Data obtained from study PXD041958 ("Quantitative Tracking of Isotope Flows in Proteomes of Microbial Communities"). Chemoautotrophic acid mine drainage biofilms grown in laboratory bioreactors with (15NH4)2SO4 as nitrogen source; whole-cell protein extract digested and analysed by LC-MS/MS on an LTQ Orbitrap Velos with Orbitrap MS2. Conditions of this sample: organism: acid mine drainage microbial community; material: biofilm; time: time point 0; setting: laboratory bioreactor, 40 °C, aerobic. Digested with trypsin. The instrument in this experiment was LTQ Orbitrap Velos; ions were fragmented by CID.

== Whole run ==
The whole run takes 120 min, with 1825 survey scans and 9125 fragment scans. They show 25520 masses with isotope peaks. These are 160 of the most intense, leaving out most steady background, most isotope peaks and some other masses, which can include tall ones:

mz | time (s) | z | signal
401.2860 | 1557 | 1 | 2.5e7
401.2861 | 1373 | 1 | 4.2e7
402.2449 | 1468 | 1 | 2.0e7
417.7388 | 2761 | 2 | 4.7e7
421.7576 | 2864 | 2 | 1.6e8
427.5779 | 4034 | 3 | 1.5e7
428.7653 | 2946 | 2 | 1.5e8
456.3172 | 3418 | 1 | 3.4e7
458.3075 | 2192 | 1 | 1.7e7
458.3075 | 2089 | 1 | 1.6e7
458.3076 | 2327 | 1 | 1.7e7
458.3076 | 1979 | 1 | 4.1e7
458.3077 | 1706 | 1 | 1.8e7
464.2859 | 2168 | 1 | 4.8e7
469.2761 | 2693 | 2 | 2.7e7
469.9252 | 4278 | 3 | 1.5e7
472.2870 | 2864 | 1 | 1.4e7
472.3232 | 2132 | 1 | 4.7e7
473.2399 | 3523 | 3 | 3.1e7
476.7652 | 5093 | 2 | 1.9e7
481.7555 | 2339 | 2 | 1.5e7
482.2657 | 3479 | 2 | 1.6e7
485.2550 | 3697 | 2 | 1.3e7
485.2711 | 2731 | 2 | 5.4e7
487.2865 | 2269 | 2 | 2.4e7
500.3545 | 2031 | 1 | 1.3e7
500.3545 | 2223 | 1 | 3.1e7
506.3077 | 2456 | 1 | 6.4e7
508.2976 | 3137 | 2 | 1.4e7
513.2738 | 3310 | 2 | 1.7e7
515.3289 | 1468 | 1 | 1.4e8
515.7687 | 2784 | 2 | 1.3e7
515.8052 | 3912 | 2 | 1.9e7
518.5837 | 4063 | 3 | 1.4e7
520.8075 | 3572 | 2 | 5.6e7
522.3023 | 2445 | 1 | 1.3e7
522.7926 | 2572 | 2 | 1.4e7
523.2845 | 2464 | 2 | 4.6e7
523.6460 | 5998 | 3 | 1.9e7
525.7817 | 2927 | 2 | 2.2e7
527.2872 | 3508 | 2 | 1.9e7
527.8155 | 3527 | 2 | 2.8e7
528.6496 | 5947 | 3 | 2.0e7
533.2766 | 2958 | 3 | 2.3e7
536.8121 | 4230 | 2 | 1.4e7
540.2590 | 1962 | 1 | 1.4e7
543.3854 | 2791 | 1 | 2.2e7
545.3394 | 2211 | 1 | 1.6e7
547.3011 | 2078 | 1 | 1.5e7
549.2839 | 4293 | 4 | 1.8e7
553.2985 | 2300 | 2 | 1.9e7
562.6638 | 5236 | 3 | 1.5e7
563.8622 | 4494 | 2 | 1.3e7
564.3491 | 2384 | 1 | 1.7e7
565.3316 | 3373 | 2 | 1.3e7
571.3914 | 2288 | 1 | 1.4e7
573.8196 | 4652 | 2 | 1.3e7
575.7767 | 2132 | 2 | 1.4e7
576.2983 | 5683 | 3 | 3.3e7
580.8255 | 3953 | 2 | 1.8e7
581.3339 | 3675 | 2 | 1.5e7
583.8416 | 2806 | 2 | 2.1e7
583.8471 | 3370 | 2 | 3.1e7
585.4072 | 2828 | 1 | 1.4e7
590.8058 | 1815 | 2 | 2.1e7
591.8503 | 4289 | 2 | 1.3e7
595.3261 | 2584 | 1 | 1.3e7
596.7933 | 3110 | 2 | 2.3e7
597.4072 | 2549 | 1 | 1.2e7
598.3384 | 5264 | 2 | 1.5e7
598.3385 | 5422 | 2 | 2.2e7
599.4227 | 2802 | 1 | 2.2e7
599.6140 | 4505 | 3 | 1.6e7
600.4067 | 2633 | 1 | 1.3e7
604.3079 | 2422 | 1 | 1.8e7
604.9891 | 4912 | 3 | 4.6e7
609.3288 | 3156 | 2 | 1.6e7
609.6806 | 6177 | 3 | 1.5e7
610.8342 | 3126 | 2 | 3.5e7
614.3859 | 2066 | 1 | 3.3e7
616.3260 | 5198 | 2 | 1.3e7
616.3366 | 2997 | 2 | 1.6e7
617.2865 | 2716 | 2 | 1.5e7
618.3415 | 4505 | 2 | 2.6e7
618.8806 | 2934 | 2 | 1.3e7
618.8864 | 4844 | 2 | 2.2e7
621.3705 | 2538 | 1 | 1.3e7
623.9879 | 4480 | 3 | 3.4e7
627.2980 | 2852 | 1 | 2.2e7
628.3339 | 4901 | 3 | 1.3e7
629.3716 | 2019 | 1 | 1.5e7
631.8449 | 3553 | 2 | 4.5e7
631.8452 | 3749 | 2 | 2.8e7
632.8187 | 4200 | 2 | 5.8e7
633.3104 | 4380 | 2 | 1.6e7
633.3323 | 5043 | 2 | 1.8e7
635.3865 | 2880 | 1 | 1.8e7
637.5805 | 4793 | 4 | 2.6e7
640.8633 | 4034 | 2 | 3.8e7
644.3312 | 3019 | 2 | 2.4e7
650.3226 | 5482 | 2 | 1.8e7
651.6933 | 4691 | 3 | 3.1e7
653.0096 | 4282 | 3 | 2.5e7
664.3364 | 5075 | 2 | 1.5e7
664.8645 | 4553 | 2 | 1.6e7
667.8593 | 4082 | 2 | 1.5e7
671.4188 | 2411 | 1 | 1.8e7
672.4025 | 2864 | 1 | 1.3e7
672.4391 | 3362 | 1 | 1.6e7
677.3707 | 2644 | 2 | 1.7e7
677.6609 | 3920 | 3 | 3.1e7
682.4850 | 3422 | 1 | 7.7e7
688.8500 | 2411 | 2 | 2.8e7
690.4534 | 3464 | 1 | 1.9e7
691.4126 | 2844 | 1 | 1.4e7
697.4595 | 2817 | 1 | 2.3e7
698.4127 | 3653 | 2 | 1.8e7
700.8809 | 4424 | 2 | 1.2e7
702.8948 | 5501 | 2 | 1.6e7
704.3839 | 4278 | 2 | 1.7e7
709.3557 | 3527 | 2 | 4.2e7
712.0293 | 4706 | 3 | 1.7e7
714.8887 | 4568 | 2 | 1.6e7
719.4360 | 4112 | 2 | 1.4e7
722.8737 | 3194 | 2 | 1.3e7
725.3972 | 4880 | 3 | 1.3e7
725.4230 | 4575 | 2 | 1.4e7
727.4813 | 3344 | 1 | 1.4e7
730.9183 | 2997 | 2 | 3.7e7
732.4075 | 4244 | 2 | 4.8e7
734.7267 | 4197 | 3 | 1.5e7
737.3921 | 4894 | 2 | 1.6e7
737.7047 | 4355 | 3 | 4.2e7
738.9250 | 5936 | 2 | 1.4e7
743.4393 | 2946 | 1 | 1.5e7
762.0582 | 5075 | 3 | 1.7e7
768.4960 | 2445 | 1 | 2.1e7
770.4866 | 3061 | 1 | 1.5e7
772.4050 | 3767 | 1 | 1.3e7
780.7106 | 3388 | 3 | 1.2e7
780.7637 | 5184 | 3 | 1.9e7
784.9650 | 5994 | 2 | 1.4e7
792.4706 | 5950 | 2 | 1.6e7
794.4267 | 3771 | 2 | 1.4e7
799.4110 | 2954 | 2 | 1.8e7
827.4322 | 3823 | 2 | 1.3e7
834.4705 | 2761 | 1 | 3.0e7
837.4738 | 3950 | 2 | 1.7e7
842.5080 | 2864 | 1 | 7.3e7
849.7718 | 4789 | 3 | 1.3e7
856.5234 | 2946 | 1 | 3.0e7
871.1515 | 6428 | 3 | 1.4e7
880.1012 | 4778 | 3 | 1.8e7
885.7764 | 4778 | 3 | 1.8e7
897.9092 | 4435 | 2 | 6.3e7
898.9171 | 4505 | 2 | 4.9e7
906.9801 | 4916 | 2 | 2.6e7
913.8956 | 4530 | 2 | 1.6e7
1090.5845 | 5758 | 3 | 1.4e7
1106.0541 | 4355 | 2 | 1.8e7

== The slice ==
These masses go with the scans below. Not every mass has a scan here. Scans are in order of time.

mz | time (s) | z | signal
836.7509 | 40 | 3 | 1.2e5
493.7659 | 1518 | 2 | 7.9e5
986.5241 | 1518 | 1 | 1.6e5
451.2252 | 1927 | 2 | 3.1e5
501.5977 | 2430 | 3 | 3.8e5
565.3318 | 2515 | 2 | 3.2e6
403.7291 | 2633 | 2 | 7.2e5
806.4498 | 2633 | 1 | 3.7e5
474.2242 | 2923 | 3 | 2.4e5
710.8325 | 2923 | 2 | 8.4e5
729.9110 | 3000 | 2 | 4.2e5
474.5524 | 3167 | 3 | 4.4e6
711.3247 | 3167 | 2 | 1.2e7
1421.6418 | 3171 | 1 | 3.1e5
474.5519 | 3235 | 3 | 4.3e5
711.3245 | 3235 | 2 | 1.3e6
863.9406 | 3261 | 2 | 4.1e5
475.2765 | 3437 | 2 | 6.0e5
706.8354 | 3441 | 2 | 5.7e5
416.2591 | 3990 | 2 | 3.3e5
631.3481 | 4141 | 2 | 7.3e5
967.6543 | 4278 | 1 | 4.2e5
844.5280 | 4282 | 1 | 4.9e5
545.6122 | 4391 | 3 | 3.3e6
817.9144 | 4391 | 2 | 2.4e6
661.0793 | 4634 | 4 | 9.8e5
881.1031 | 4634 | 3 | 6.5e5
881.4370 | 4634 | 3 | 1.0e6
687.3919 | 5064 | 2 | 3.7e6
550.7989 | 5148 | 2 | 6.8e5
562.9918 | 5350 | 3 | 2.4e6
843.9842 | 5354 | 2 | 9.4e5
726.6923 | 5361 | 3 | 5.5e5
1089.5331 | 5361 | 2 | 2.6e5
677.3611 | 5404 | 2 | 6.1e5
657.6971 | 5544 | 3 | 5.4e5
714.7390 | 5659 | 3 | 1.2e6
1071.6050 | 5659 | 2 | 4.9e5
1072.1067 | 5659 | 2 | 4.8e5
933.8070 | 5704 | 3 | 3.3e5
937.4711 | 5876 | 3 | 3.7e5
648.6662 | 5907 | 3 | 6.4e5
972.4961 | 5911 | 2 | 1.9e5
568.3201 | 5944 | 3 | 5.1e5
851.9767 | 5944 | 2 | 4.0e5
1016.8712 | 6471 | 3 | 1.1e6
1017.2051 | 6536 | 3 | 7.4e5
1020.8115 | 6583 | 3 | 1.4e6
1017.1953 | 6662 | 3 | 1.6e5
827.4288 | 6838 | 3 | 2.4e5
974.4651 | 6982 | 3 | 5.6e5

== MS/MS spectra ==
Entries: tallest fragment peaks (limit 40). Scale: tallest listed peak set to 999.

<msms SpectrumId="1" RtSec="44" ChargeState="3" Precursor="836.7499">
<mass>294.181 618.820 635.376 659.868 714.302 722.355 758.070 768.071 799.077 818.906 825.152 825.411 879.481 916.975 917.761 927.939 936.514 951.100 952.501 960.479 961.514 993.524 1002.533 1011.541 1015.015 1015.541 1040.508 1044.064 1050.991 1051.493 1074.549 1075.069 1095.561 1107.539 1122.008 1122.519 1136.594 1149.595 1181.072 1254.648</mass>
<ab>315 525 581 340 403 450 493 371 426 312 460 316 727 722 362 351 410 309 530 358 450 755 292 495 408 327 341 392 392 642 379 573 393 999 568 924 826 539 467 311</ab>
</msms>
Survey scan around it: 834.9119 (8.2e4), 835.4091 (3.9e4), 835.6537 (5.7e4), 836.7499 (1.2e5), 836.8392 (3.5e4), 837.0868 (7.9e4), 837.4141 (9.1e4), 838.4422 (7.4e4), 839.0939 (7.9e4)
Annotated peaks:
294.181 → y(2) +FK
635.376 → y(5) +DLL
936.514 → y(8) +DSV
993.524 → y(9) +G
1040.508 → b(10)
1254.648 → b(12) +TL
Putative peptide: LADPEGMNIVTLMEGDSVDLLFK picked at isotope +1 (0.90)

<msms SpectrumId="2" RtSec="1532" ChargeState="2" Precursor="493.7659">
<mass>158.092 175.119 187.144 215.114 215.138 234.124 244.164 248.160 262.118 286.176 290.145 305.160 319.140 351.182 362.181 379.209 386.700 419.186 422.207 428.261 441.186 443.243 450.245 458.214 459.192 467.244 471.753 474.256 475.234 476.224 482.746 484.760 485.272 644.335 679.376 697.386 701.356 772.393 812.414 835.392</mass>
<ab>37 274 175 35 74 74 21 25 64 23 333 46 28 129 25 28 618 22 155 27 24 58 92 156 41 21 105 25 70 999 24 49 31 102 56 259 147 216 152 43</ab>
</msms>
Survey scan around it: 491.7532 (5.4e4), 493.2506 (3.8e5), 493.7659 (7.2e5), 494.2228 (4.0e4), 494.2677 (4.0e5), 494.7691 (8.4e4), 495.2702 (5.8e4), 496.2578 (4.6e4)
Annotated peaks:
175.119 → y(1) +R
290.145 → y(2) +D
419.186 → y(3) +E
644.335 → y(5) +PK
701.356 → y(6) +G
351.182 → y(6)++
772.393 → y(7) +A
386.700 → y(7)++
443.243 → y(8)++ +L
215.138 → b(2) +TL
286.176 → b(3) +A
697.386 → b(7)
812.414 → b(8) +D
158.092 → y(1)-NH3
679.376 → b(7)-H2O
187.144 → a(2)
484.760 → prec-H2O++
Putative peptide: TLAGPKEDR (0.99)

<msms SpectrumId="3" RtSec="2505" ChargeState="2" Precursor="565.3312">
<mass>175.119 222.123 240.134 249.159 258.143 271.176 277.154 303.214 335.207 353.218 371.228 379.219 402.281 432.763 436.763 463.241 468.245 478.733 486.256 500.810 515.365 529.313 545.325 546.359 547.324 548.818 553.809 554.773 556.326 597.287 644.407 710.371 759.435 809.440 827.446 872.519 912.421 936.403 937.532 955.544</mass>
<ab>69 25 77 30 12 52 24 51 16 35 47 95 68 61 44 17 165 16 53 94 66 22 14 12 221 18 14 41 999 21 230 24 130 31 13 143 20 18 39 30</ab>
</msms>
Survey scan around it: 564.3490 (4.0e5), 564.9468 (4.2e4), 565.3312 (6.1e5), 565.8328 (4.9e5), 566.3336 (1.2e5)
Annotated peaks:
175.119 → y(1) +R
303.214 → y(2) +K
402.281 → y(3) +V
515.365 → y(4) +I
644.407 → y(5) +E
759.435 → y(6) +D
872.519 → y(7) +I
436.763 → y(7)++
500.810 → y(8)++ +K
258.143 → b(2) +EK
371.228 → b(3) +I
486.256 → b(4) +D
827.446 → b(7) +EIV
955.544 → b(8) +K
240.134 → b(2)-H2O
353.218 → b(3)-H2O
468.245 → b(4)-H2O
597.287 → b(5)-H2O
710.371 → b(6)-H2O
809.440 → b(7)-H2O
937.532 → b(8)-H2O
556.326 → prec-H2O++
Putative peptide: EKIDEIVKR (0.99)

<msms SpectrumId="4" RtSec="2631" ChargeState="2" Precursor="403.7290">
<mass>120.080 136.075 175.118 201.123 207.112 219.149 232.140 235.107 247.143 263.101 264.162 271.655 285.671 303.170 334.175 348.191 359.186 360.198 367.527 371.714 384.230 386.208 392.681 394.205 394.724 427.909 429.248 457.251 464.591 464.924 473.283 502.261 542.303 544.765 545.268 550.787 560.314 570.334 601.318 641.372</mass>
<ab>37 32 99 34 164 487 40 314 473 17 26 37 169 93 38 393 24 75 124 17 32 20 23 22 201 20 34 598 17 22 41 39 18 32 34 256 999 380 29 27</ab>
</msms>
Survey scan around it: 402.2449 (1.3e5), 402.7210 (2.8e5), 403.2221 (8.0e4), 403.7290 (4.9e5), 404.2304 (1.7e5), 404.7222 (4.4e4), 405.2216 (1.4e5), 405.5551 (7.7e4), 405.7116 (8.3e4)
Annotated peaks:
175.118 → y(1) +R
232.140 → y(2) +G
360.198 → y(3) +Q
473.283 → y(4) +I
560.314 → y(5) +S
247.143 → b(2) +FV
334.175 → b(3) +S
542.303 → y(5)-H2O
271.655 → y(5)-H2O++
641.372 → y(6)-H2O
429.248 → b(4)-H2O
219.149 → a(2)
394.724 → prec-H2O++
201.123 → internal SI
120.080 → imm(F)
Putative peptide: FVSIQGR (0.98)

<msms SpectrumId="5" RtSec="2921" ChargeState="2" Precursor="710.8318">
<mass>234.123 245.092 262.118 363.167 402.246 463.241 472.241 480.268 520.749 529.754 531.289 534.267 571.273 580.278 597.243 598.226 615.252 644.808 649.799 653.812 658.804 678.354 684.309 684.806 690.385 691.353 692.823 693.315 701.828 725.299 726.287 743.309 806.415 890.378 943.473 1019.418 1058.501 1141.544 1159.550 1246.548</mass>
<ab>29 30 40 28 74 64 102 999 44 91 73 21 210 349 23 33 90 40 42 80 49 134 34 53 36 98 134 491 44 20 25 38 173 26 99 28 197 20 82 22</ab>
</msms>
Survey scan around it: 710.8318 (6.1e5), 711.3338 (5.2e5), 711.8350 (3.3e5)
Annotated peaks:
402.246 → y(3) +QVR
531.289 → y(4) +E
678.354 → y(5) +F
806.415 → y(6) +Q
943.473 → y(7) +H
472.241 → y(7)++
1058.501 → y(8) +N(deam)
529.754 → y(8)++
1159.550 → y(9) +T
580.278 → y(9)++
653.812 → y(10)++ +F
262.118 → b(2) +NF
363.167 → b(3) +T
615.252 → b(5) +N(deam)H
743.309 → b(6) +Q
890.378 → b(7) +F
1019.418 → b(8) +E
1246.548 → b(10) +QV
520.749 → y(8)-H2O++
1141.544 → y(9)-H2O
571.273 → y(9)-H2O++
644.808 → y(10)-H2O++
245.092 → b(2)-NH3
597.243 → b(5)-H2O
598.226 → b(5)-NH3
725.299 → b(6)-H2O
726.287 → b(6)-NH3
234.123 → a(2)
701.828 → prec-H2O++
Putative peptide: NFTN(deam)HQFEQVR (0.99)

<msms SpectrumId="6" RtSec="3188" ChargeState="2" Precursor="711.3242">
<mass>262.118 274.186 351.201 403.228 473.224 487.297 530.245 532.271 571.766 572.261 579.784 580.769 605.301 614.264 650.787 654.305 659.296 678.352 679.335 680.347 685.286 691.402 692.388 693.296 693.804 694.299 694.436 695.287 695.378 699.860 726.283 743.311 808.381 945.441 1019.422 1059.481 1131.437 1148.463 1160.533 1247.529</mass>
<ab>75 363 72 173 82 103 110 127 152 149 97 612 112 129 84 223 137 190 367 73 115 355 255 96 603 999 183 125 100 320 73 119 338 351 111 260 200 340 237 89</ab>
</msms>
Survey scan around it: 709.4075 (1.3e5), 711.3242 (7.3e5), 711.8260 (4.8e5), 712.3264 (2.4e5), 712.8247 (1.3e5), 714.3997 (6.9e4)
Compared with scan 5, this peptide measures about 0.98 Da heavier. Shared peaks include scan 5's b(2), b(6) and b(8). Moved by the same mass: that scan's b(10) to 1247.529, y(3) to 403.228, y(4) to 532.271, y(5) to 679.335, y(8) to 1059.481.
Annotated peaks:
274.186 → y(2) +VR
403.228 → y(3) +Q(deam)
532.271 → y(4) +E
679.335 → y(5) +F
808.381 → y(6) +Q(deam)
945.441 → y(7) +H
473.224 → y(7)++
1059.481 → y(8) +N
530.245 → y(8)++
1160.533 → y(9) +T
580.769 → y(9)++
654.305 → y(10)++ +F
262.118 → b(2) +NF
614.264 → b(5) +TNH
743.311 → b(6) +Q(deam)
1019.422 → b(8) +FE
1148.463 → b(9) +Q(deam)
1247.529 → b(10) +V
571.766 → y(9)-H2O++
572.261 → y(9)-NH3++
726.283 → b(6)-NH3
1131.437 → b(9)-NH3
Putative peptide: NFTNHQ(deam)FEQ(deam)VR (0.99)

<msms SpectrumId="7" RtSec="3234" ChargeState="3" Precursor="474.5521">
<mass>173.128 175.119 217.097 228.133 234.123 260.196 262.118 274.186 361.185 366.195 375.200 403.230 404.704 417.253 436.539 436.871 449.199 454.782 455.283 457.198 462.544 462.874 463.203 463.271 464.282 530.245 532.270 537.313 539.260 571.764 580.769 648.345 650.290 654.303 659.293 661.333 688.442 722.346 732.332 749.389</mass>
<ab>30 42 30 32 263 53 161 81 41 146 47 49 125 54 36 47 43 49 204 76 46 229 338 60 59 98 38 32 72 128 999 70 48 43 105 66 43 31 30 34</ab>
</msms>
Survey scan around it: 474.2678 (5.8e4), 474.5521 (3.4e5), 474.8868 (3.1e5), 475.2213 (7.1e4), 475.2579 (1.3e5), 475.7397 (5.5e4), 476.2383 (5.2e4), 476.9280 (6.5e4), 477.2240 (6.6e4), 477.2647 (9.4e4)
Same neutral mass as scan 6, in a different charge state. The peaks in common include that scan's b(2), y(2), y(3), y(4), y(8)++, y(9)++ and y(10)++.
Annotated peaks:
175.119 → y(1) +R
274.186 → y(2) +V
403.230 → y(3) +Q(deam)
532.270 → y(4) +E
530.245 → y(8)++
580.769 → y(9)++ +T
654.303 → y(10)++ +F
436.539 → y(10)+++
262.118 → b(2) +NF
661.333 → y(5)-H2O
571.764 → y(9)-H2O++
234.123 → a(2)
436.871 → y(10)+++ iso1
Putative peptide: NFTNHQ(deam)FEQ(deam)VR (0.55) / NFTN(deam)HQFEQ(deam)VR (0.40)
Same sequence; the site is what is uncertain.

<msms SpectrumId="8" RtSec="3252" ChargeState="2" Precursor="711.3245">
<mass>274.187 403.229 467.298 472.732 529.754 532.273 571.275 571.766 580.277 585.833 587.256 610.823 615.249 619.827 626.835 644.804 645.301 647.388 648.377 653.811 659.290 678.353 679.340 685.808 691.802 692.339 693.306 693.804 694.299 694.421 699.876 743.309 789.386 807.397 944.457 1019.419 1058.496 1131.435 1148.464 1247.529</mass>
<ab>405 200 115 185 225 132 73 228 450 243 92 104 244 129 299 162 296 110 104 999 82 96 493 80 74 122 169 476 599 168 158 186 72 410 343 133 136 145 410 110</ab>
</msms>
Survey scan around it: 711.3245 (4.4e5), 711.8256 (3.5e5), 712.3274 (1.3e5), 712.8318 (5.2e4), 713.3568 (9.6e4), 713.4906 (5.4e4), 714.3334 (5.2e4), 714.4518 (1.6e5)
Same precursor as scan 6. A modification may sit on another residue here, which would move the fragments between the two sites. The peaks in common include that scan's b(6), b(8), b(9), b(10), y(2), y(3), y(4) and y(5).
Annotated peaks:
274.187 → y(2) +VR
403.229 → y(3) +Q(deam)
532.273 → y(4) +E
679.340 → y(5) +F
807.397 → y(6) +Q
944.457 → y(7) +H
472.732 → y(7)++
1058.496 → y(8) +N
529.754 → y(8)++
580.277 → y(9)++ +T
653.811 → y(10)++ +F
615.249 → b(5)
743.309 → b(6) +Q
1019.419 → b(8) +FE
1148.464 → b(9) +Q(deam)
1247.529 → b(10) +V
789.386 → y(6)-H2O
571.275 → y(9)-H2O++
571.766 → y(9)-NH3++
644.804 → y(10)-H2O++
645.301 → y(10)-NH3++
1131.435 → b(9)-NH3
587.256 → a(5)
Putative peptide: N(deam)FTNHQFEQ(deam)VR (0.99)

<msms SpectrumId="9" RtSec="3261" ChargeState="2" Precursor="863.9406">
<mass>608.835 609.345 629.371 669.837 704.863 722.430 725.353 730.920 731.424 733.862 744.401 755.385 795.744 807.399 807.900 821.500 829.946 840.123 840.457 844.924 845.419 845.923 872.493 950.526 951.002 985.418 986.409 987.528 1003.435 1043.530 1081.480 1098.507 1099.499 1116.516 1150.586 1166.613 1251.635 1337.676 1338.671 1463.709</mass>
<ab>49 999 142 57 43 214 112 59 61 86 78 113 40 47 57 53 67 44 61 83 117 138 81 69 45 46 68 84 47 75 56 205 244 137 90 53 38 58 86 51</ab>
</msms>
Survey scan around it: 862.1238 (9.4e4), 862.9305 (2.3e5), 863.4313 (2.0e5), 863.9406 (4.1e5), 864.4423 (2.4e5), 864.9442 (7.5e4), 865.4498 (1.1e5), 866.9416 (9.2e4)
Annotated peaks:
629.371 → y(6)
744.401 → y(7) +D
872.493 → y(8) +K
987.528 → y(9) +D
1150.586 → y(10) +Y
1251.635 → y(11) +T
1338.671 → y(12) +S
669.837 → y(12)++
733.862 → y(13)++ +Q
807.399 → y(14)++ +F
1098.507 → b(9)
725.353 → y(13)-NH3++
1081.480 → b(9)-NH3
1463.709 → b(13)-H2O
807.900 → y(14)++ iso1
Putative peptide: LFQSTYDKDQAALAR (0.99)

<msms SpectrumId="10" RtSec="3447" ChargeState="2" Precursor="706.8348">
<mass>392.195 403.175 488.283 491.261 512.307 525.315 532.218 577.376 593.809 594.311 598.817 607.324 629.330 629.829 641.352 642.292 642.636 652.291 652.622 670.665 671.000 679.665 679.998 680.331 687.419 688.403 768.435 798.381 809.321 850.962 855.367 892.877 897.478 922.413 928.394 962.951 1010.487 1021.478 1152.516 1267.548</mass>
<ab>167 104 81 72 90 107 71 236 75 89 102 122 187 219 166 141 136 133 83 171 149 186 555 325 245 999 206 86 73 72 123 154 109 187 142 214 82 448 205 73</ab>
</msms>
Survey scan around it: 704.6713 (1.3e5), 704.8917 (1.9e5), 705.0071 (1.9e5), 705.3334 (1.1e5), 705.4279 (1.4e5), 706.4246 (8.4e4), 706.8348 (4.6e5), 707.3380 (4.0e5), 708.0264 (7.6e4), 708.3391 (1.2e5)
Annotated peaks:
392.195 → y(3) +MNK
491.261 → y(4) +V
1010.487 → y(8)
403.175 → b(3) +RMD
532.218 → b(4) +Q(deam)
809.321 → b(6) +YN
922.413 → b(7) +L
1021.478 → b(8) +V
1152.516 → b(9) +M
Putative peptide: RMDQ(deam)YNLVMNK (0.98)

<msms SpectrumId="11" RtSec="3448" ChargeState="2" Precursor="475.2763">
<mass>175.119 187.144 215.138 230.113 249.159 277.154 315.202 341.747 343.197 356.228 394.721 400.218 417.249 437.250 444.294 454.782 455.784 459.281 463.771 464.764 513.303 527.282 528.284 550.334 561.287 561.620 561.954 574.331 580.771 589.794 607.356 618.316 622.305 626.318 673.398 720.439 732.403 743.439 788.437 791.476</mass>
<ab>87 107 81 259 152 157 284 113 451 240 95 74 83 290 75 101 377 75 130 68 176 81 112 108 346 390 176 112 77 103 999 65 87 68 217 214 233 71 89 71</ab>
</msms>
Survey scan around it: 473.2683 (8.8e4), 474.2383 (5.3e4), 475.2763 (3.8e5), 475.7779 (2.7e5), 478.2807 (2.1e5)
Annotated peaks:
175.119 → y(1) +R
437.250 → y(3) +YV
550.334 → y(4) +I
607.356 → y(5) +G
720.439 → y(6) +I
791.476 → y(7) +A
230.113 → b(3) +TGA
343.197 → b(4) +I
400.218 → b(5) +G
513.303 → b(6) +I
315.202 → a(4)
Putative peptide: TGAIGIYVR (0.99)

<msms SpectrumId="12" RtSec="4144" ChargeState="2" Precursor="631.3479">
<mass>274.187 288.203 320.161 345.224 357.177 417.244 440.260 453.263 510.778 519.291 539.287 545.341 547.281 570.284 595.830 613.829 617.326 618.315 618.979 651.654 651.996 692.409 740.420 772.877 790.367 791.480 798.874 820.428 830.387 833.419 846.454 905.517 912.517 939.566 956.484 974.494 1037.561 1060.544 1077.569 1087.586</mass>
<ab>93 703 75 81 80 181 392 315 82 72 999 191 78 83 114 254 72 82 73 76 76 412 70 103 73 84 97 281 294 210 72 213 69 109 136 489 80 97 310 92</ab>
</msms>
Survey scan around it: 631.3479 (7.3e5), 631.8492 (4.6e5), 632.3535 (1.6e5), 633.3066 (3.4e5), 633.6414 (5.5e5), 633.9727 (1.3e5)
Annotated peaks:
288.203 → y(2) +LR
417.244 → y(3) +E
545.341 → y(4) +K
692.409 → y(5) +F
791.480 → y(6) +V
905.517 → y(7) +N
453.263 → y(7)++
510.778 → y(8)++ +D
1077.569 → y(9) +G
539.287 → y(9)++
595.830 → y(10)++ +I
357.177 → b(4)
570.284 → b(6) +NV
974.494 → b(9) +FKE
1087.586 → b(10) +L
1060.544 → y(9)-NH3
956.484 → b(9)-H2O
Putative peptide: AIGDNVFKELR (0.99)

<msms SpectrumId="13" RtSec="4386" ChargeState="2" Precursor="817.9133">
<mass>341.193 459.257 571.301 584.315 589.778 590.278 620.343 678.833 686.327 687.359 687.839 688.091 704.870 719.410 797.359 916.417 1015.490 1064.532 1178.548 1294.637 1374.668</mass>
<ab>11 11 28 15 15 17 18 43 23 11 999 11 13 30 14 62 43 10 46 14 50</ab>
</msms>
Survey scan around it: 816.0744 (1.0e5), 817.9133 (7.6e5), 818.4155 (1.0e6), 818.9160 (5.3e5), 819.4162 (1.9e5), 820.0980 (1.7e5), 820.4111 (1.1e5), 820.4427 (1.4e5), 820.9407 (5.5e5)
Annotated peaks:
341.193 → y(3) +GHK
571.301 → y(5) +MV
686.327 → y(6) +N(deam)
916.417 → y(8) +TE
1015.490 → y(9) +V
1178.548 → y(10) +Y
589.778 → y(10)++
1374.668 → y(12) +PV
687.839 → y(12)++
620.343 → b(5)
719.410 → b(6) +V
1064.532 → b(9) +TEN(deam)
1294.637 → b(11) +MV
797.359 → y(7)-H2O
678.833 → y(12)-H2O++
459.257 → internal PVYV
590.278 → y(10)++ iso1
Putative peptide: FIPVYVTEN(deam)MVGHK (0.99)

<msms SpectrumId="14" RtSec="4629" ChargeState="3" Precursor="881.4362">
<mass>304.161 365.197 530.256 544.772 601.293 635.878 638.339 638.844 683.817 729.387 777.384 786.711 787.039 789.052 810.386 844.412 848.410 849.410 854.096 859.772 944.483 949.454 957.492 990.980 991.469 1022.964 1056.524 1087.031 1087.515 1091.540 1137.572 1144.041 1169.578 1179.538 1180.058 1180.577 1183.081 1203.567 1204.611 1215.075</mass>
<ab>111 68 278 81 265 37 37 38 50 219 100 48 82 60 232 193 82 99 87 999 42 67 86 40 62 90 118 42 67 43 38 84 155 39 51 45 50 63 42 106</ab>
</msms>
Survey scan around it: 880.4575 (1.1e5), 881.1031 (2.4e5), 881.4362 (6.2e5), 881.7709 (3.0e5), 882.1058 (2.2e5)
Annotated peaks:
304.161 → y(2) +ER
530.256 → y(4) +PE
601.293 → y(5) +A
729.387 → y(6) +K
365.197 → y(6)++
844.412 → y(7) +D
957.492 → y(8) +I
544.772 → y(9)++ +M
1203.567 → y(10) +D
683.817 → y(11)++ +Y
849.410 → y(14)++ +FLA
949.454 → y(16)++ +AE
1022.964 → y(17)++ +M(ox)
1144.041 → y(19)++ +NK
1215.075 → y(21)++ +AA
810.386 → y(21)+++
944.483 → b(9)
1091.540 → b(10) +F
638.339 → b(12)++ +LA
777.384 → b(14)++ +YD
1056.524 → b(19)++
1169.578 → b(21)++ +PE
1183.081 → y(21)-CH4SO++
859.772 → prec-CH4SO+++
638.844 → b(12)++ iso1
Putative peptide: VLAANKM(ox)AEFLAYDMIDKAPEER picked at isotope +1 (0.99)

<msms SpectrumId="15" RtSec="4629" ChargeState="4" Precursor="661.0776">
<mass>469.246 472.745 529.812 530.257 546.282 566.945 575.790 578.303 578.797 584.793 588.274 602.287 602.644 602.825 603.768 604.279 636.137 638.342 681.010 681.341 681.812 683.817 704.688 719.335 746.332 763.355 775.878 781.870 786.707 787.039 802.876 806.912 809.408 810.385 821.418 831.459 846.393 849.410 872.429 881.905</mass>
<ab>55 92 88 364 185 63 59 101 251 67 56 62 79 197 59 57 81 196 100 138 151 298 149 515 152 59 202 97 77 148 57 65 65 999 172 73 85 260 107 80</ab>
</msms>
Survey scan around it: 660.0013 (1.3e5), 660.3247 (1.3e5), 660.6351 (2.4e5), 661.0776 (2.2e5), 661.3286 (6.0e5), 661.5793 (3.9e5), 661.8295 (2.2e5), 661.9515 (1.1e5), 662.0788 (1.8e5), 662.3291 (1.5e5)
Annotated peaks:
530.257 → y(4)
602.287 → y(10)++
683.817 → y(11)++ +Y
719.335 → y(12)++ +A
775.878 → y(13)++ +L
849.410 → y(14)++ +F
786.707 → y(20)+++
810.385 → y(21)+++ +A
472.745 → b(9)++
546.282 → b(10)++ +F
602.825 → b(11)++ +L
638.342 → b(12)++ +A
681.010 → b(18)+++
704.688 → b(19)+++ +A
681.341 → b(18)+++ iso1
787.039 → y(20)+++ iso1
Putative peptide: VLAANKM(ox)AEFLAYDMIDKAPEER (0.90)

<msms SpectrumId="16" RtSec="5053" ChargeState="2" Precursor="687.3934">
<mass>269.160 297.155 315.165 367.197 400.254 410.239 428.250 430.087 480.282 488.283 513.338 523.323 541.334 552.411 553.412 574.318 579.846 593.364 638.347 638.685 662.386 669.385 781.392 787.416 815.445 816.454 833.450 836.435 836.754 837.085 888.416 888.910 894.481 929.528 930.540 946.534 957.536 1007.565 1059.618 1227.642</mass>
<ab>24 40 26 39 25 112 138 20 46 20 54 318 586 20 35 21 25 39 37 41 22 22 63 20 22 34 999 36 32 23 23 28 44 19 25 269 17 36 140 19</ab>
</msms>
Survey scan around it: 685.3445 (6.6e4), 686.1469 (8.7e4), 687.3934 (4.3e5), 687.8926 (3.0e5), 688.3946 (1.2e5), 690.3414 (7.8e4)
Annotated peaks:
488.283 → y(4)
833.450 → y(7) +PTF
946.534 → y(8) +I
1059.618 → y(9) +L
579.846 → y(10)++ +V
315.165 → b(4)
428.250 → b(5) +L
541.334 → b(6) +I
957.536 → b(10)
815.445 → y(7)-H2O
297.155 → b(4)-H2O
410.239 → b(5)-H2O
523.323 → b(6)-H2O
400.254 → a(5)
513.338 → a(6)
Putative peptide: GGTVLIPTFALER (0.99)

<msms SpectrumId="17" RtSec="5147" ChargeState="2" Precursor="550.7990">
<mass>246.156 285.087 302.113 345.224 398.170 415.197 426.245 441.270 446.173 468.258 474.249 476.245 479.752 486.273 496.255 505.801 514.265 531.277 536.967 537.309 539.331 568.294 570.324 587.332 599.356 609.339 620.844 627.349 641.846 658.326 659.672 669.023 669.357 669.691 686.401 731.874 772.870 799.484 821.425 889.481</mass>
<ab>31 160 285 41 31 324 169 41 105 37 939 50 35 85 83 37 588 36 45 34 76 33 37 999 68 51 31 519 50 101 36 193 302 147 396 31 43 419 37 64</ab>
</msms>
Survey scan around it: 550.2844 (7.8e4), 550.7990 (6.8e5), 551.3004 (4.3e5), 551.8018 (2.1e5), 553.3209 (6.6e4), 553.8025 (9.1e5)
Annotated peaks:
246.156 → y(2) +AR
474.249 → y(4) +PM
587.332 → y(5) +I
686.401 → y(6) +V
799.484 → y(7) +L
302.113 → b(2) +WD
415.197 → b(3) +L
514.265 → b(4) +V
627.349 → b(5) +I
496.255 → b(4)-H2O
609.339 → b(5)-H2O
486.273 → a(4)
599.356 → a(5)
441.270 → internal DLVI
Putative peptide: WDLVIPMAR (0.99)

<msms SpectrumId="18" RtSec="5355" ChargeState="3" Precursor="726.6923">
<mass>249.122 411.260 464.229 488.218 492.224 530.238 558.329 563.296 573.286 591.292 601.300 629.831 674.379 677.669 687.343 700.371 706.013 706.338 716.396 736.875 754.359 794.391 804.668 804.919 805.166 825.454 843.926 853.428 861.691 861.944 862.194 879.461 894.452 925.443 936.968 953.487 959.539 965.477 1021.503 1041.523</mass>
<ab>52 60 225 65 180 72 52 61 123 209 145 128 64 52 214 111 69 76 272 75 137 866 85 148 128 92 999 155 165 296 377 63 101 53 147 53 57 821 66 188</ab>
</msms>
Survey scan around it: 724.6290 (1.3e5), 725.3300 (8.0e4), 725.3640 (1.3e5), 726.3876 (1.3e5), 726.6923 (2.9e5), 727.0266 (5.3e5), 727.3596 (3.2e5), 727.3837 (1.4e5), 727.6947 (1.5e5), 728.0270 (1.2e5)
Annotated peaks:
573.286 → y(10)++
629.831 → y(11)++ +L
687.343 → y(12)++ +D
736.875 → y(13)++ +V
794.391 → y(14)++ +D
843.926 → y(15)++ +V
936.968 → y(16)++ +W
965.477 → y(17)++ +G
677.669 → y(18)+++ +T
249.122 → b(2) +FT
492.224 → b(4) +GW
591.292 → b(5) +V
1041.523 → y(9)-NH3
464.229 → a(4)
563.296 → a(5)
411.260 → internal LSPL
Putative peptide: FTGWVDVDLSPLGMEEARR (0.90)

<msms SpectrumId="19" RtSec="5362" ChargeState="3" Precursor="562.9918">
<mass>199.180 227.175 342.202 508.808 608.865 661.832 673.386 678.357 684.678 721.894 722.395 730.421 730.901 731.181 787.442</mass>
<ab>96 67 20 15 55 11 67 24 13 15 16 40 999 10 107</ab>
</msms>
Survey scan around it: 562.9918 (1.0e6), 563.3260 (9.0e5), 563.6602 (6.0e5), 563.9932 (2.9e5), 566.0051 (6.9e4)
Annotated peaks:
508.808 → y(9)++
608.865 → y(11)++ +SL
673.386 → y(12)++ +Q(deam)
730.901 → y(13)++ +D
787.442 → y(14)++ +L
227.175 → b(2) +LL
342.202 → b(3) +D
721.894 → y(13)-H2O++
199.180 → a(2)
722.395 → y(13)-H2O++ iso1
Putative peptide: LLDQ(deam)SLLEIVSTAKR (0.90)

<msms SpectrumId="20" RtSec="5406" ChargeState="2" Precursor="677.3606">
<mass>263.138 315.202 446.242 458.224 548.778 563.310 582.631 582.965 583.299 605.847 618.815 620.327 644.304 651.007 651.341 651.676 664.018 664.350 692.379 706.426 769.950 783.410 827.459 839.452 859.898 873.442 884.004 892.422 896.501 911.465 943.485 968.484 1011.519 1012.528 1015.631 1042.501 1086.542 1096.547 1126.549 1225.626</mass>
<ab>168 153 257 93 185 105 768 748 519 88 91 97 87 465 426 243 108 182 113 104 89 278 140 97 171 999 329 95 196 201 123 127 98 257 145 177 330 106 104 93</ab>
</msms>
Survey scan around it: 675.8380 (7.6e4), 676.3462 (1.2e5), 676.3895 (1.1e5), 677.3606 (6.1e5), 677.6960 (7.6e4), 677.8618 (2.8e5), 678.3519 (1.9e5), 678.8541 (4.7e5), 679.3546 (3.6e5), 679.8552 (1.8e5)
Annotated peaks:
583.299 → y(5)
783.410 → y(7) +LS
896.501 → y(8) +I
1011.519 → y(9) +D
1126.549 → y(10) +N(deam)
1225.626 → y(11) +V
458.224 → b(4)
315.202 → a(3)
Putative peptide: KVN(deam)DILSGFFGR (0.99)

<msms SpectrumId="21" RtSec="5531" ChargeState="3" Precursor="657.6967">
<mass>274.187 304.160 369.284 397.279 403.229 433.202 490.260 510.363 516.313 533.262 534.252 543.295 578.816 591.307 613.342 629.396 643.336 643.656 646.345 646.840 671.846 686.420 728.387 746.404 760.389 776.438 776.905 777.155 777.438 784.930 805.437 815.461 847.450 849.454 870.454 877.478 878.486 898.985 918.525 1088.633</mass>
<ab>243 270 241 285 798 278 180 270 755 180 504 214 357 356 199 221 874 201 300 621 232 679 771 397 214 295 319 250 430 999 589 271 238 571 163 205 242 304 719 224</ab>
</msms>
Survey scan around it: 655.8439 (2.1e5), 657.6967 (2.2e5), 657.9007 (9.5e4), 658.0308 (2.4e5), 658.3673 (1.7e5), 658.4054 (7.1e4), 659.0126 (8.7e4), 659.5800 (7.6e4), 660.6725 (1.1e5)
Annotated peaks:
274.187 → y(2) +VR
403.229 → y(3) +E
516.313 → y(4) +L
629.396 → y(5) +I
686.420 → y(6) +G
815.461 → y(7) +E
613.342 → y(11)++
746.404 → b(6)
543.295 → b(9)++ +PEI
578.816 → b(10)++ +A
643.336 → b(11)++ +E
671.846 → b(12)++ +G
728.387 → b(13)++ +I
784.930 → b(14)++ +L
849.454 → b(15)++ +E
898.985 → b(16)++ +V
847.450 → y(15)-NH3++
534.252 → internal FEKE
Putative peptide: LFEKEVPEIAEGILEVR (0.99)

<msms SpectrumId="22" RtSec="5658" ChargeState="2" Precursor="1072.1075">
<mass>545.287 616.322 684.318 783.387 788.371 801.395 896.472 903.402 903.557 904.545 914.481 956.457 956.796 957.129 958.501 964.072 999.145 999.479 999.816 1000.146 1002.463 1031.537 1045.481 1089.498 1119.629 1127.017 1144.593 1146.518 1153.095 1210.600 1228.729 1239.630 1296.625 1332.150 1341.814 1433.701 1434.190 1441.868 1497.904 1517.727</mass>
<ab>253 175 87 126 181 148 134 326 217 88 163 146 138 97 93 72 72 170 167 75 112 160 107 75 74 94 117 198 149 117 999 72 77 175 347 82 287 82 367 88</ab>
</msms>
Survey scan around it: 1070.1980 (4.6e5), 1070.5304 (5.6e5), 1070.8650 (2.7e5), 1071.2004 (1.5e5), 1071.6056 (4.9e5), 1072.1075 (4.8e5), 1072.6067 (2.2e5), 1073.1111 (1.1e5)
Annotated peaks:
903.557 → y(8)
1228.729 → y(11) +PID
1341.814 → y(12) +I
1497.904 → y(14) +GV
801.395 → b(8)
914.481 → b(9) +I
1239.630 → b(12) +PID
684.318 → b(7)-H2O
783.387 → b(8)-H2O
896.472 → b(9)-H2O
Putative peptide: SESLEVGVIPIDAVFTPLKK picked at isotope +1 (0.60)

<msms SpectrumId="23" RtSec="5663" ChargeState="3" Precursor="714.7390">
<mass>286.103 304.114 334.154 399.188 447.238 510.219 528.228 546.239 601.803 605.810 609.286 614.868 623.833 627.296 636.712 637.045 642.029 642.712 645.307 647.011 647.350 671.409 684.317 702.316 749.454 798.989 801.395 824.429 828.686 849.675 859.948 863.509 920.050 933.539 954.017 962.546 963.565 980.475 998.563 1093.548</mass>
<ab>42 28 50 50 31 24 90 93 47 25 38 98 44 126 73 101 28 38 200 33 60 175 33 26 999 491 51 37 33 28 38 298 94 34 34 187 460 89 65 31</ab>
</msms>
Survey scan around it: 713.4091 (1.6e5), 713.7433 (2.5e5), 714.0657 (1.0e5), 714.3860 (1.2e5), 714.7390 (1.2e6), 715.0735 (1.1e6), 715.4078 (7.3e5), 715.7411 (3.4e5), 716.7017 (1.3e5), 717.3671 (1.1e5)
Annotated peaks:
614.868 → y(11)++
671.409 → y(12)++ +I
749.454 → y(14)++ +GV
798.989 → y(15)++ +V
863.509 → y(16)++ +E
920.050 → y(17)++ +L
963.565 → y(18)++ +S
642.712 → y(18)+++
304.114 → b(3) +SES
546.239 → b(5) +LE
645.307 → b(6) +V
801.395 → b(8) +GV
286.103 → b(3)-H2O
399.188 → b(4)-H2O
528.228 → b(5)-H2O
627.296 → b(6)-H2O
684.317 → b(7)-H2O
Putative peptide: SESLEVGVIPIDAVFTPLKK (0.90)

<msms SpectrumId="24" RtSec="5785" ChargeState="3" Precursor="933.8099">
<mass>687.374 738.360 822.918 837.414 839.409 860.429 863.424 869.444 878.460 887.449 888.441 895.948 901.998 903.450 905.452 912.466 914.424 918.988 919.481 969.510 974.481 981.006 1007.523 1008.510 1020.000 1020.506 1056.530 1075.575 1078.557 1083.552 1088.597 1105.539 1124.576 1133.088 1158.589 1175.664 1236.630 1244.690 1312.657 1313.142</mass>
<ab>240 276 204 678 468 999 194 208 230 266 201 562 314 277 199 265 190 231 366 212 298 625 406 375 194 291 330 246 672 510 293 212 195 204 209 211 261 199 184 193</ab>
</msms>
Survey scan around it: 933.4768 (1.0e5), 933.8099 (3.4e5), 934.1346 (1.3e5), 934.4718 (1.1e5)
Annotated peaks: -
Putative peptide: no confident match

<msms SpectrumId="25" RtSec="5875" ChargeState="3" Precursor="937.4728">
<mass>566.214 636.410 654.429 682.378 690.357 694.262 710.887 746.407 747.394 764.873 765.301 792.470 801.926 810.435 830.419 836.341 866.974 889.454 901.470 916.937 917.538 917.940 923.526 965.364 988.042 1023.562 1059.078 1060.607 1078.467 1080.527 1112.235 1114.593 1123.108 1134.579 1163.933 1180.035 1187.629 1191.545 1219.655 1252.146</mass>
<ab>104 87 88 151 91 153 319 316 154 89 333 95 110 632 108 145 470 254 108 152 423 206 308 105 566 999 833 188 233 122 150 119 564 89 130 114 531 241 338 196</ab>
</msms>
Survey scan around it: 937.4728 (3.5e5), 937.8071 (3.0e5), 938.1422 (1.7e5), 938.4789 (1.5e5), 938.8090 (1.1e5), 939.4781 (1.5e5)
Annotated peaks:
682.378 → y(13)++
710.887 → y(14)++ +G
746.407 → y(15)++ +A
810.435 → y(16)++ +Q
866.974 → y(17)++ +I
923.526 → y(18)++ +L
988.042 → y(19)++ +E
1023.562 → y(20)++ +A
1059.078 → y(21)++ +A
1123.108 → y(22)++ +Q
1187.629 → y(23)++ +E
1252.146 → y(24)++ +E
889.454 → y(25)+++ +Y
566.214 → b(5)
694.262 → b(6) +Q
765.301 → b(7) +A
836.341 → b(8) +A
1078.467 → b(10) +EL
1191.545 → b(11) +I
801.926 → y(16)-NH3++
1114.593 → y(22)-NH3++
Putative peptide: GSYEEQAAELIQAGGFNKPVAAFISGR (0.99)

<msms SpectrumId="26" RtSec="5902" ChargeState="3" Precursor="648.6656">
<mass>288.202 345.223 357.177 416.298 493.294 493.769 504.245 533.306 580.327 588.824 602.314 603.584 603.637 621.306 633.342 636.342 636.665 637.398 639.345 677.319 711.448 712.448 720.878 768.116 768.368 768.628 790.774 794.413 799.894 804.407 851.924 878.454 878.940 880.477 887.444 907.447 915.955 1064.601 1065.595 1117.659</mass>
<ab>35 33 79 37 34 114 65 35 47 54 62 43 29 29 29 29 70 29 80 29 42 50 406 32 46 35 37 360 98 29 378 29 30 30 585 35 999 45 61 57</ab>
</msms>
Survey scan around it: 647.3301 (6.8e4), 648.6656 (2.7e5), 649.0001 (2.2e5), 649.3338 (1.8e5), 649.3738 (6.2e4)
Annotated peaks:
416.298 → y(3) +RLK
588.824 → y(10)++
639.345 → y(11)++ +T
720.878 → y(12)++ +Y
794.413 → y(13)++ +F
851.924 → y(14)++ +D
887.444 → y(15)++ +A
915.955 → y(16)++ +G
357.177 → b(4)
504.245 → b(5) +F
878.940 → y(15)-NH3++
907.447 → y(16)-NH3++
Putative peptide: IGADFYTSVQTMVDRLK (0.99)

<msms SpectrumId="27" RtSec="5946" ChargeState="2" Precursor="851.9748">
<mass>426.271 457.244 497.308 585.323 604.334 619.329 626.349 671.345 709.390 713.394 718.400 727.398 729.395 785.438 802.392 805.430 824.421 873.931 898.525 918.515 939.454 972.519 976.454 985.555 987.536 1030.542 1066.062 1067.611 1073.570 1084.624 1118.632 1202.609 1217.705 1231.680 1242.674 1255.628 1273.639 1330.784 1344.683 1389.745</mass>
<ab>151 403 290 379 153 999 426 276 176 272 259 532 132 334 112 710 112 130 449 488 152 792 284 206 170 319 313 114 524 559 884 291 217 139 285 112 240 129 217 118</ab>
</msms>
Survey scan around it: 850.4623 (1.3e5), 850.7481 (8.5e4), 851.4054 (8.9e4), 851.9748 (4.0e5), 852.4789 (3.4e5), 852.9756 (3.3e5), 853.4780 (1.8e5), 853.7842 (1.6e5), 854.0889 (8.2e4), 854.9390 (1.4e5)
Annotated peaks:
619.329 → y(5)
718.400 → y(6) +V
805.430 → y(7) +S
918.515 → y(8) +L
1118.632 → y(10) +SL
1217.705 → y(11) +V
1330.784 → y(12) +L
585.323 → b(5)
785.438 → b(7) +SL
898.525 → b(8) +L
985.555 → b(9) +S
1084.624 → b(10) +V
Putative peptide: KEN(deam)LVSLLSVPMMIK (0.98)

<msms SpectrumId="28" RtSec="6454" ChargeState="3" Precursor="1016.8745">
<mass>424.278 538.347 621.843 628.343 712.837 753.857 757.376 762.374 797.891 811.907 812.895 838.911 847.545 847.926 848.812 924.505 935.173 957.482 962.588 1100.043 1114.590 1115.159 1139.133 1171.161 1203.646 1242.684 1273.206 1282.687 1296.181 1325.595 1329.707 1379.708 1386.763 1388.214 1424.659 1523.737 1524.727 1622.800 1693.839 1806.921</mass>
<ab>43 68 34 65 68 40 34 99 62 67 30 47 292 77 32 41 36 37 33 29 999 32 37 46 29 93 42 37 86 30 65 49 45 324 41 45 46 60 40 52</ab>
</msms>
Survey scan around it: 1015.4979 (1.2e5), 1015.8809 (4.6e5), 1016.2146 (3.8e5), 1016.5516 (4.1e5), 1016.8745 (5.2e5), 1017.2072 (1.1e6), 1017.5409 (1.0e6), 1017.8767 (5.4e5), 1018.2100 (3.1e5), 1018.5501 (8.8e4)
Annotated peaks:
628.343 → y(6)
757.376 → y(7) +E
1114.590 → y(10) +PFL
1242.684 → y(11) +K
621.843 → y(11)++
1171.161 → y(21)++
1329.707 → y(24)++ +N(deam)SD
924.505 → y(25)+++ +L
1325.595 → b(11)
1424.659 → b(12) +V
712.837 → b(12)++
1523.737 → b(13) +V
762.374 → b(13)++
1622.800 → b(14) +V
811.907 → b(14)++
1693.839 → b(15) +A
1806.921 → b(16) +L
1388.214 → b(25)++
753.857 → b(13)-NH3++
838.911 → b(15)-NH3++
1379.708 → b(25)-NH3++
1524.727 → b(13) iso1
Putative peptide: NYLN(deam)SDLFNKDVVVALKPFLEAAPDVR (0.75) / NYLNSDLFN(deam)KDVVVALKPFLEAAPDVR (0.05)
Same sequence; the site is what is uncertain.

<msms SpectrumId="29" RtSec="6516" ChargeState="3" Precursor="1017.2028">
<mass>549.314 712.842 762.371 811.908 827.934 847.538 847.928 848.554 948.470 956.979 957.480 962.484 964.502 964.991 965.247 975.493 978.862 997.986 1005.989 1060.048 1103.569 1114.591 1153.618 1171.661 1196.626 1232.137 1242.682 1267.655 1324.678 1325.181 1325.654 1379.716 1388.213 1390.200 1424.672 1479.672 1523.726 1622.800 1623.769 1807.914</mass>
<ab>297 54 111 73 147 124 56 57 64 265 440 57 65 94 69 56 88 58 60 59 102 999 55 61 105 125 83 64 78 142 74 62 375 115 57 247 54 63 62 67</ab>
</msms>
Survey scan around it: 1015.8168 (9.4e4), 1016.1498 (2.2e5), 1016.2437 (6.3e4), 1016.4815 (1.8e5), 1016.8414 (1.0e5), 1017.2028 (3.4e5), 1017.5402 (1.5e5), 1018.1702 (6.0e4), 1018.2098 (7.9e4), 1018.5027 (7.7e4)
Annotated peaks:
1114.591 → y(10)
1242.682 → y(11) +K
1171.661 → y(21)++
978.862 → y(26)+++
1424.672 → b(12)
712.842 → b(12)++
1523.726 → b(13) +V
762.371 → b(13)++
1622.800 → b(14) +V
811.908 → b(14)++
1388.213 → b(25)++
1379.716 → b(25)-NH3++
Putative peptide: NYLNSDLFN(deam)KDVVVALKPFLEAAPDVR picked at isotope +1 (0.55)

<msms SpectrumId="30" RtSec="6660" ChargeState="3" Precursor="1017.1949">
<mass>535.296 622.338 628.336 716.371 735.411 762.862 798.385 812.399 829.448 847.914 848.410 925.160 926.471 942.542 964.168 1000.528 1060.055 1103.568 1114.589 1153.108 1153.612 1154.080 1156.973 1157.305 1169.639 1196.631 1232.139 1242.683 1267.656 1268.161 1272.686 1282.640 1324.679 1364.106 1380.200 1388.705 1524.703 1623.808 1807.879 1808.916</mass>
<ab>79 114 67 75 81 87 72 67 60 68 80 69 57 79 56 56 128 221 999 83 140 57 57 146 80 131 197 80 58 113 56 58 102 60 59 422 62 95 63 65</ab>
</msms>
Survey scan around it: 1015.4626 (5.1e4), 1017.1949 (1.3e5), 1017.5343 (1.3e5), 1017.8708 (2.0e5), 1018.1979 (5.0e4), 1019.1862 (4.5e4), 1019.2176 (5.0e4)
Annotated peaks:
628.336 → y(6)
1114.589 → y(10)
1242.683 → y(11) +K
1272.686 → y(23)++
1524.703 → b(13)
762.862 → b(13)++
1623.808 → b(14) +V
812.399 → b(14)++
847.914 → b(15)++ +A
1388.705 → b(25)++
1380.200 → b(25)-NH3++
848.410 → b(15)++ iso1
Putative peptide: NYLN(deam)SDLFN(deam)KDVVVALKPFLEAAPDVR (0.55) / N(deam)YLNSDLFN(deam)KDVVVALKPFLEAAPDVR (0.25)
Same sequence; the site is what is uncertain.

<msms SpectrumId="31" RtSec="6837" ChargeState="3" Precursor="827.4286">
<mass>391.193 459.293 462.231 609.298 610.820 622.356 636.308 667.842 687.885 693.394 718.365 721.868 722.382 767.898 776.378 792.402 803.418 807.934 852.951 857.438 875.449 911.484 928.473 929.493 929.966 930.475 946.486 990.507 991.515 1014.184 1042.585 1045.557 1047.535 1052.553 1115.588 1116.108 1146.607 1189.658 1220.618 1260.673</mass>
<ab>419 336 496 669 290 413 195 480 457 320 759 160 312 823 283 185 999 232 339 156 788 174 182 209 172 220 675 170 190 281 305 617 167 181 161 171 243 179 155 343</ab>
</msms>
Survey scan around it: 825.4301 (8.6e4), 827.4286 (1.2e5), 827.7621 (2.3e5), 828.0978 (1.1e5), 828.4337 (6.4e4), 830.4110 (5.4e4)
Annotated peaks:
459.293 → y(4)
622.356 → y(5) +Y
693.394 → y(6) +A
1052.553 → y(9) +DIM
610.820 → y(11)++ +PA
667.842 → y(12)++ +N
718.365 → y(13)++ +T
767.898 → y(14)++ +V
803.418 → y(15)++ +A
852.951 → y(16)++ +V
1115.588 → y(21)++
776.378 → b(7)
875.449 → b(8) +V
946.486 → b(9) +A
1045.557 → b(10) +V
1146.607 → b(11) +T
857.438 → b(8)-H2O
928.473 → b(9)-H2O
Putative peptide: YSPDSIIVAVTNPADIMAYALQK (0.99)

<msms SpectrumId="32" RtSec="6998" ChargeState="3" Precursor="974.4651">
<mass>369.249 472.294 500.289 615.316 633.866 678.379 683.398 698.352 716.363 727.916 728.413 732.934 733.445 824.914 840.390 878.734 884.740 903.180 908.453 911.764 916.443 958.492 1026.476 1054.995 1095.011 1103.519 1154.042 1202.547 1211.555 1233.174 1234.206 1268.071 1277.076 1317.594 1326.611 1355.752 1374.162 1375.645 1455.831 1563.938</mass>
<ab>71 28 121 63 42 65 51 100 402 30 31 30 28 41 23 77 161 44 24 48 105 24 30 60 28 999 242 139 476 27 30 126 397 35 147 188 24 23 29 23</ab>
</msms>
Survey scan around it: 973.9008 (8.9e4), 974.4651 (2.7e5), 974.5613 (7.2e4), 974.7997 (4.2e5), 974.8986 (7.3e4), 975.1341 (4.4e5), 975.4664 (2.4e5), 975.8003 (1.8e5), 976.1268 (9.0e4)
Annotated peaks:
840.390 → y(15)++
1026.476 → y(19)++
1054.995 → y(20)++ +G
1103.519 → y(21)++ +P
1154.042 → y(22)++ +T
1211.555 → y(23)++ +N(deam)
1277.076 → y(24)++ +M
1326.611 → y(25)++ +V
884.740 → y(25)+++
369.249 → b(4)
500.289 → b(5) +M
615.316 → b(6) +N(deam)
716.363 → b(7) +T
1095.011 → y(21)-NH3++
1202.547 → y(23)-H2O++
1268.071 → y(24)-H2O++
1317.594 → y(25)-H2O++
698.352 → b(7)-H2O
472.294 → a(5)
Putative peptide: GIVVMN(deam)TPGGN(deam)TVTTAEHTMSLLMSMAR (0.90)

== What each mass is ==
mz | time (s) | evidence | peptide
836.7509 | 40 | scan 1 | LADPEGMNIVTLMEGDSVDLLFK picked at isotope +1
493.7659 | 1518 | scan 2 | TLAGPKEDR
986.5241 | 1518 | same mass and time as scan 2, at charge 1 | TLAGPKEDR
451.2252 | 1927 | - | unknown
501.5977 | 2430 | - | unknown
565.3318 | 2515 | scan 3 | EKIDEIVKR
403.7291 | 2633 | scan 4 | FVSIQGR
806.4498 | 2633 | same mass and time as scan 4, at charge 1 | FVSIQGR
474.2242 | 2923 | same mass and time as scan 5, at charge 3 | NFTN(deam)HQFEQVR
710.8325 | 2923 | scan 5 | NFTN(deam)HQFEQVR
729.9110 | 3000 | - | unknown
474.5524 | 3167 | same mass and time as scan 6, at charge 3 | NFTNHQ(deam)FEQ(deam)VR
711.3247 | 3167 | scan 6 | NFTNHQ(deam)FEQ(deam)VR
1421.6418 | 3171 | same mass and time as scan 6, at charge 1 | NFTNHQ(deam)FEQ(deam)VR
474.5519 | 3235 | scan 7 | NFTNHQ(deam)FEQ(deam)VR (site uncertain)
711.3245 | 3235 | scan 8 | N(deam)FTNHQFEQ(deam)VR
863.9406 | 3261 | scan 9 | LFQSTYDKDQAALAR
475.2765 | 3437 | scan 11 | TGAIGIYVR
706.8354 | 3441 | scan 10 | RMDQ(deam)YNLVMNK
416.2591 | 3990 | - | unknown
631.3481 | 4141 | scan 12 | AIGDNVFKELR
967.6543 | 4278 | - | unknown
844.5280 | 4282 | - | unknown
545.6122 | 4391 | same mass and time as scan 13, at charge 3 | FIPVYVTEN(deam)MVGHK
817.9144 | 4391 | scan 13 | FIPVYVTEN(deam)MVGHK
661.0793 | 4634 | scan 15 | VLAANKM(ox)AEFLAYDMIDKAPEER
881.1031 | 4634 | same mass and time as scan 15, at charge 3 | VLAANKM(ox)AEFLAYDMIDKAPEER
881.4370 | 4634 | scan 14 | VLAANKM(ox)AEFLAYDMIDKAPEER picked at isotope +1
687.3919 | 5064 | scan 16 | GGTVLIPTFALER
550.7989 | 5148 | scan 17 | WDLVIPMAR
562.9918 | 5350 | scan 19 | LLDQ(deam)SLLEIVSTAKR
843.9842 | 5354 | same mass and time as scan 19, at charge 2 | LLDQ(deam)SLLEIVSTAKR
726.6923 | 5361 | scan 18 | FTGWVDVDLSPLGMEEARR
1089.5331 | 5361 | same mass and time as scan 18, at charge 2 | FTGWVDVDLSPLGMEEARR
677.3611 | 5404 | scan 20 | KVN(deam)DILSGFFGR
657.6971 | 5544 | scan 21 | LFEKEVPEIAEGILEVR
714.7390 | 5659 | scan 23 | SESLEVGVIPIDAVFTPLKK
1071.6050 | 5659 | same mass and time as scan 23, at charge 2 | SESLEVGVIPIDAVFTPLKK
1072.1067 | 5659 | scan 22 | SESLEVGVIPIDAVFTPLKK picked at isotope +1 (uncertain)
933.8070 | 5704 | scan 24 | unknown
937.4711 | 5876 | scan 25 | GSYEEQAAELIQAGGFNKPVAAFISGR
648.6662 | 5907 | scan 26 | IGADFYTSVQTMVDRLK
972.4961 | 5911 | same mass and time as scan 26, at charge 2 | IGADFYTSVQTMVDRLK
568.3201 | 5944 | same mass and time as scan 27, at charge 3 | KEN(deam)LVSLLSVPMMIK
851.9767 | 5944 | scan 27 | KEN(deam)LVSLLSVPMMIK
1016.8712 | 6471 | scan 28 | NYLN(deam)SDLFNKDVVVALKPFLEAAPDVR (uncertain)
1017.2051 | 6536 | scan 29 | NYLNSDLFN(deam)KDVVVALKPFLEAAPDVR picked at isotope +1 (uncertain)
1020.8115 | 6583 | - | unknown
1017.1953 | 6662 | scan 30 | NYLN(deam)SDLFN(deam)KDVVVALKPFLEAAPDVR (site uncertain)
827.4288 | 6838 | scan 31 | YSPDSIIVAVTNPADIMAYALQK
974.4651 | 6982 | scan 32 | GIVVMN(deam)TPGGN(deam)TVTTAEHTMSLLMSMAR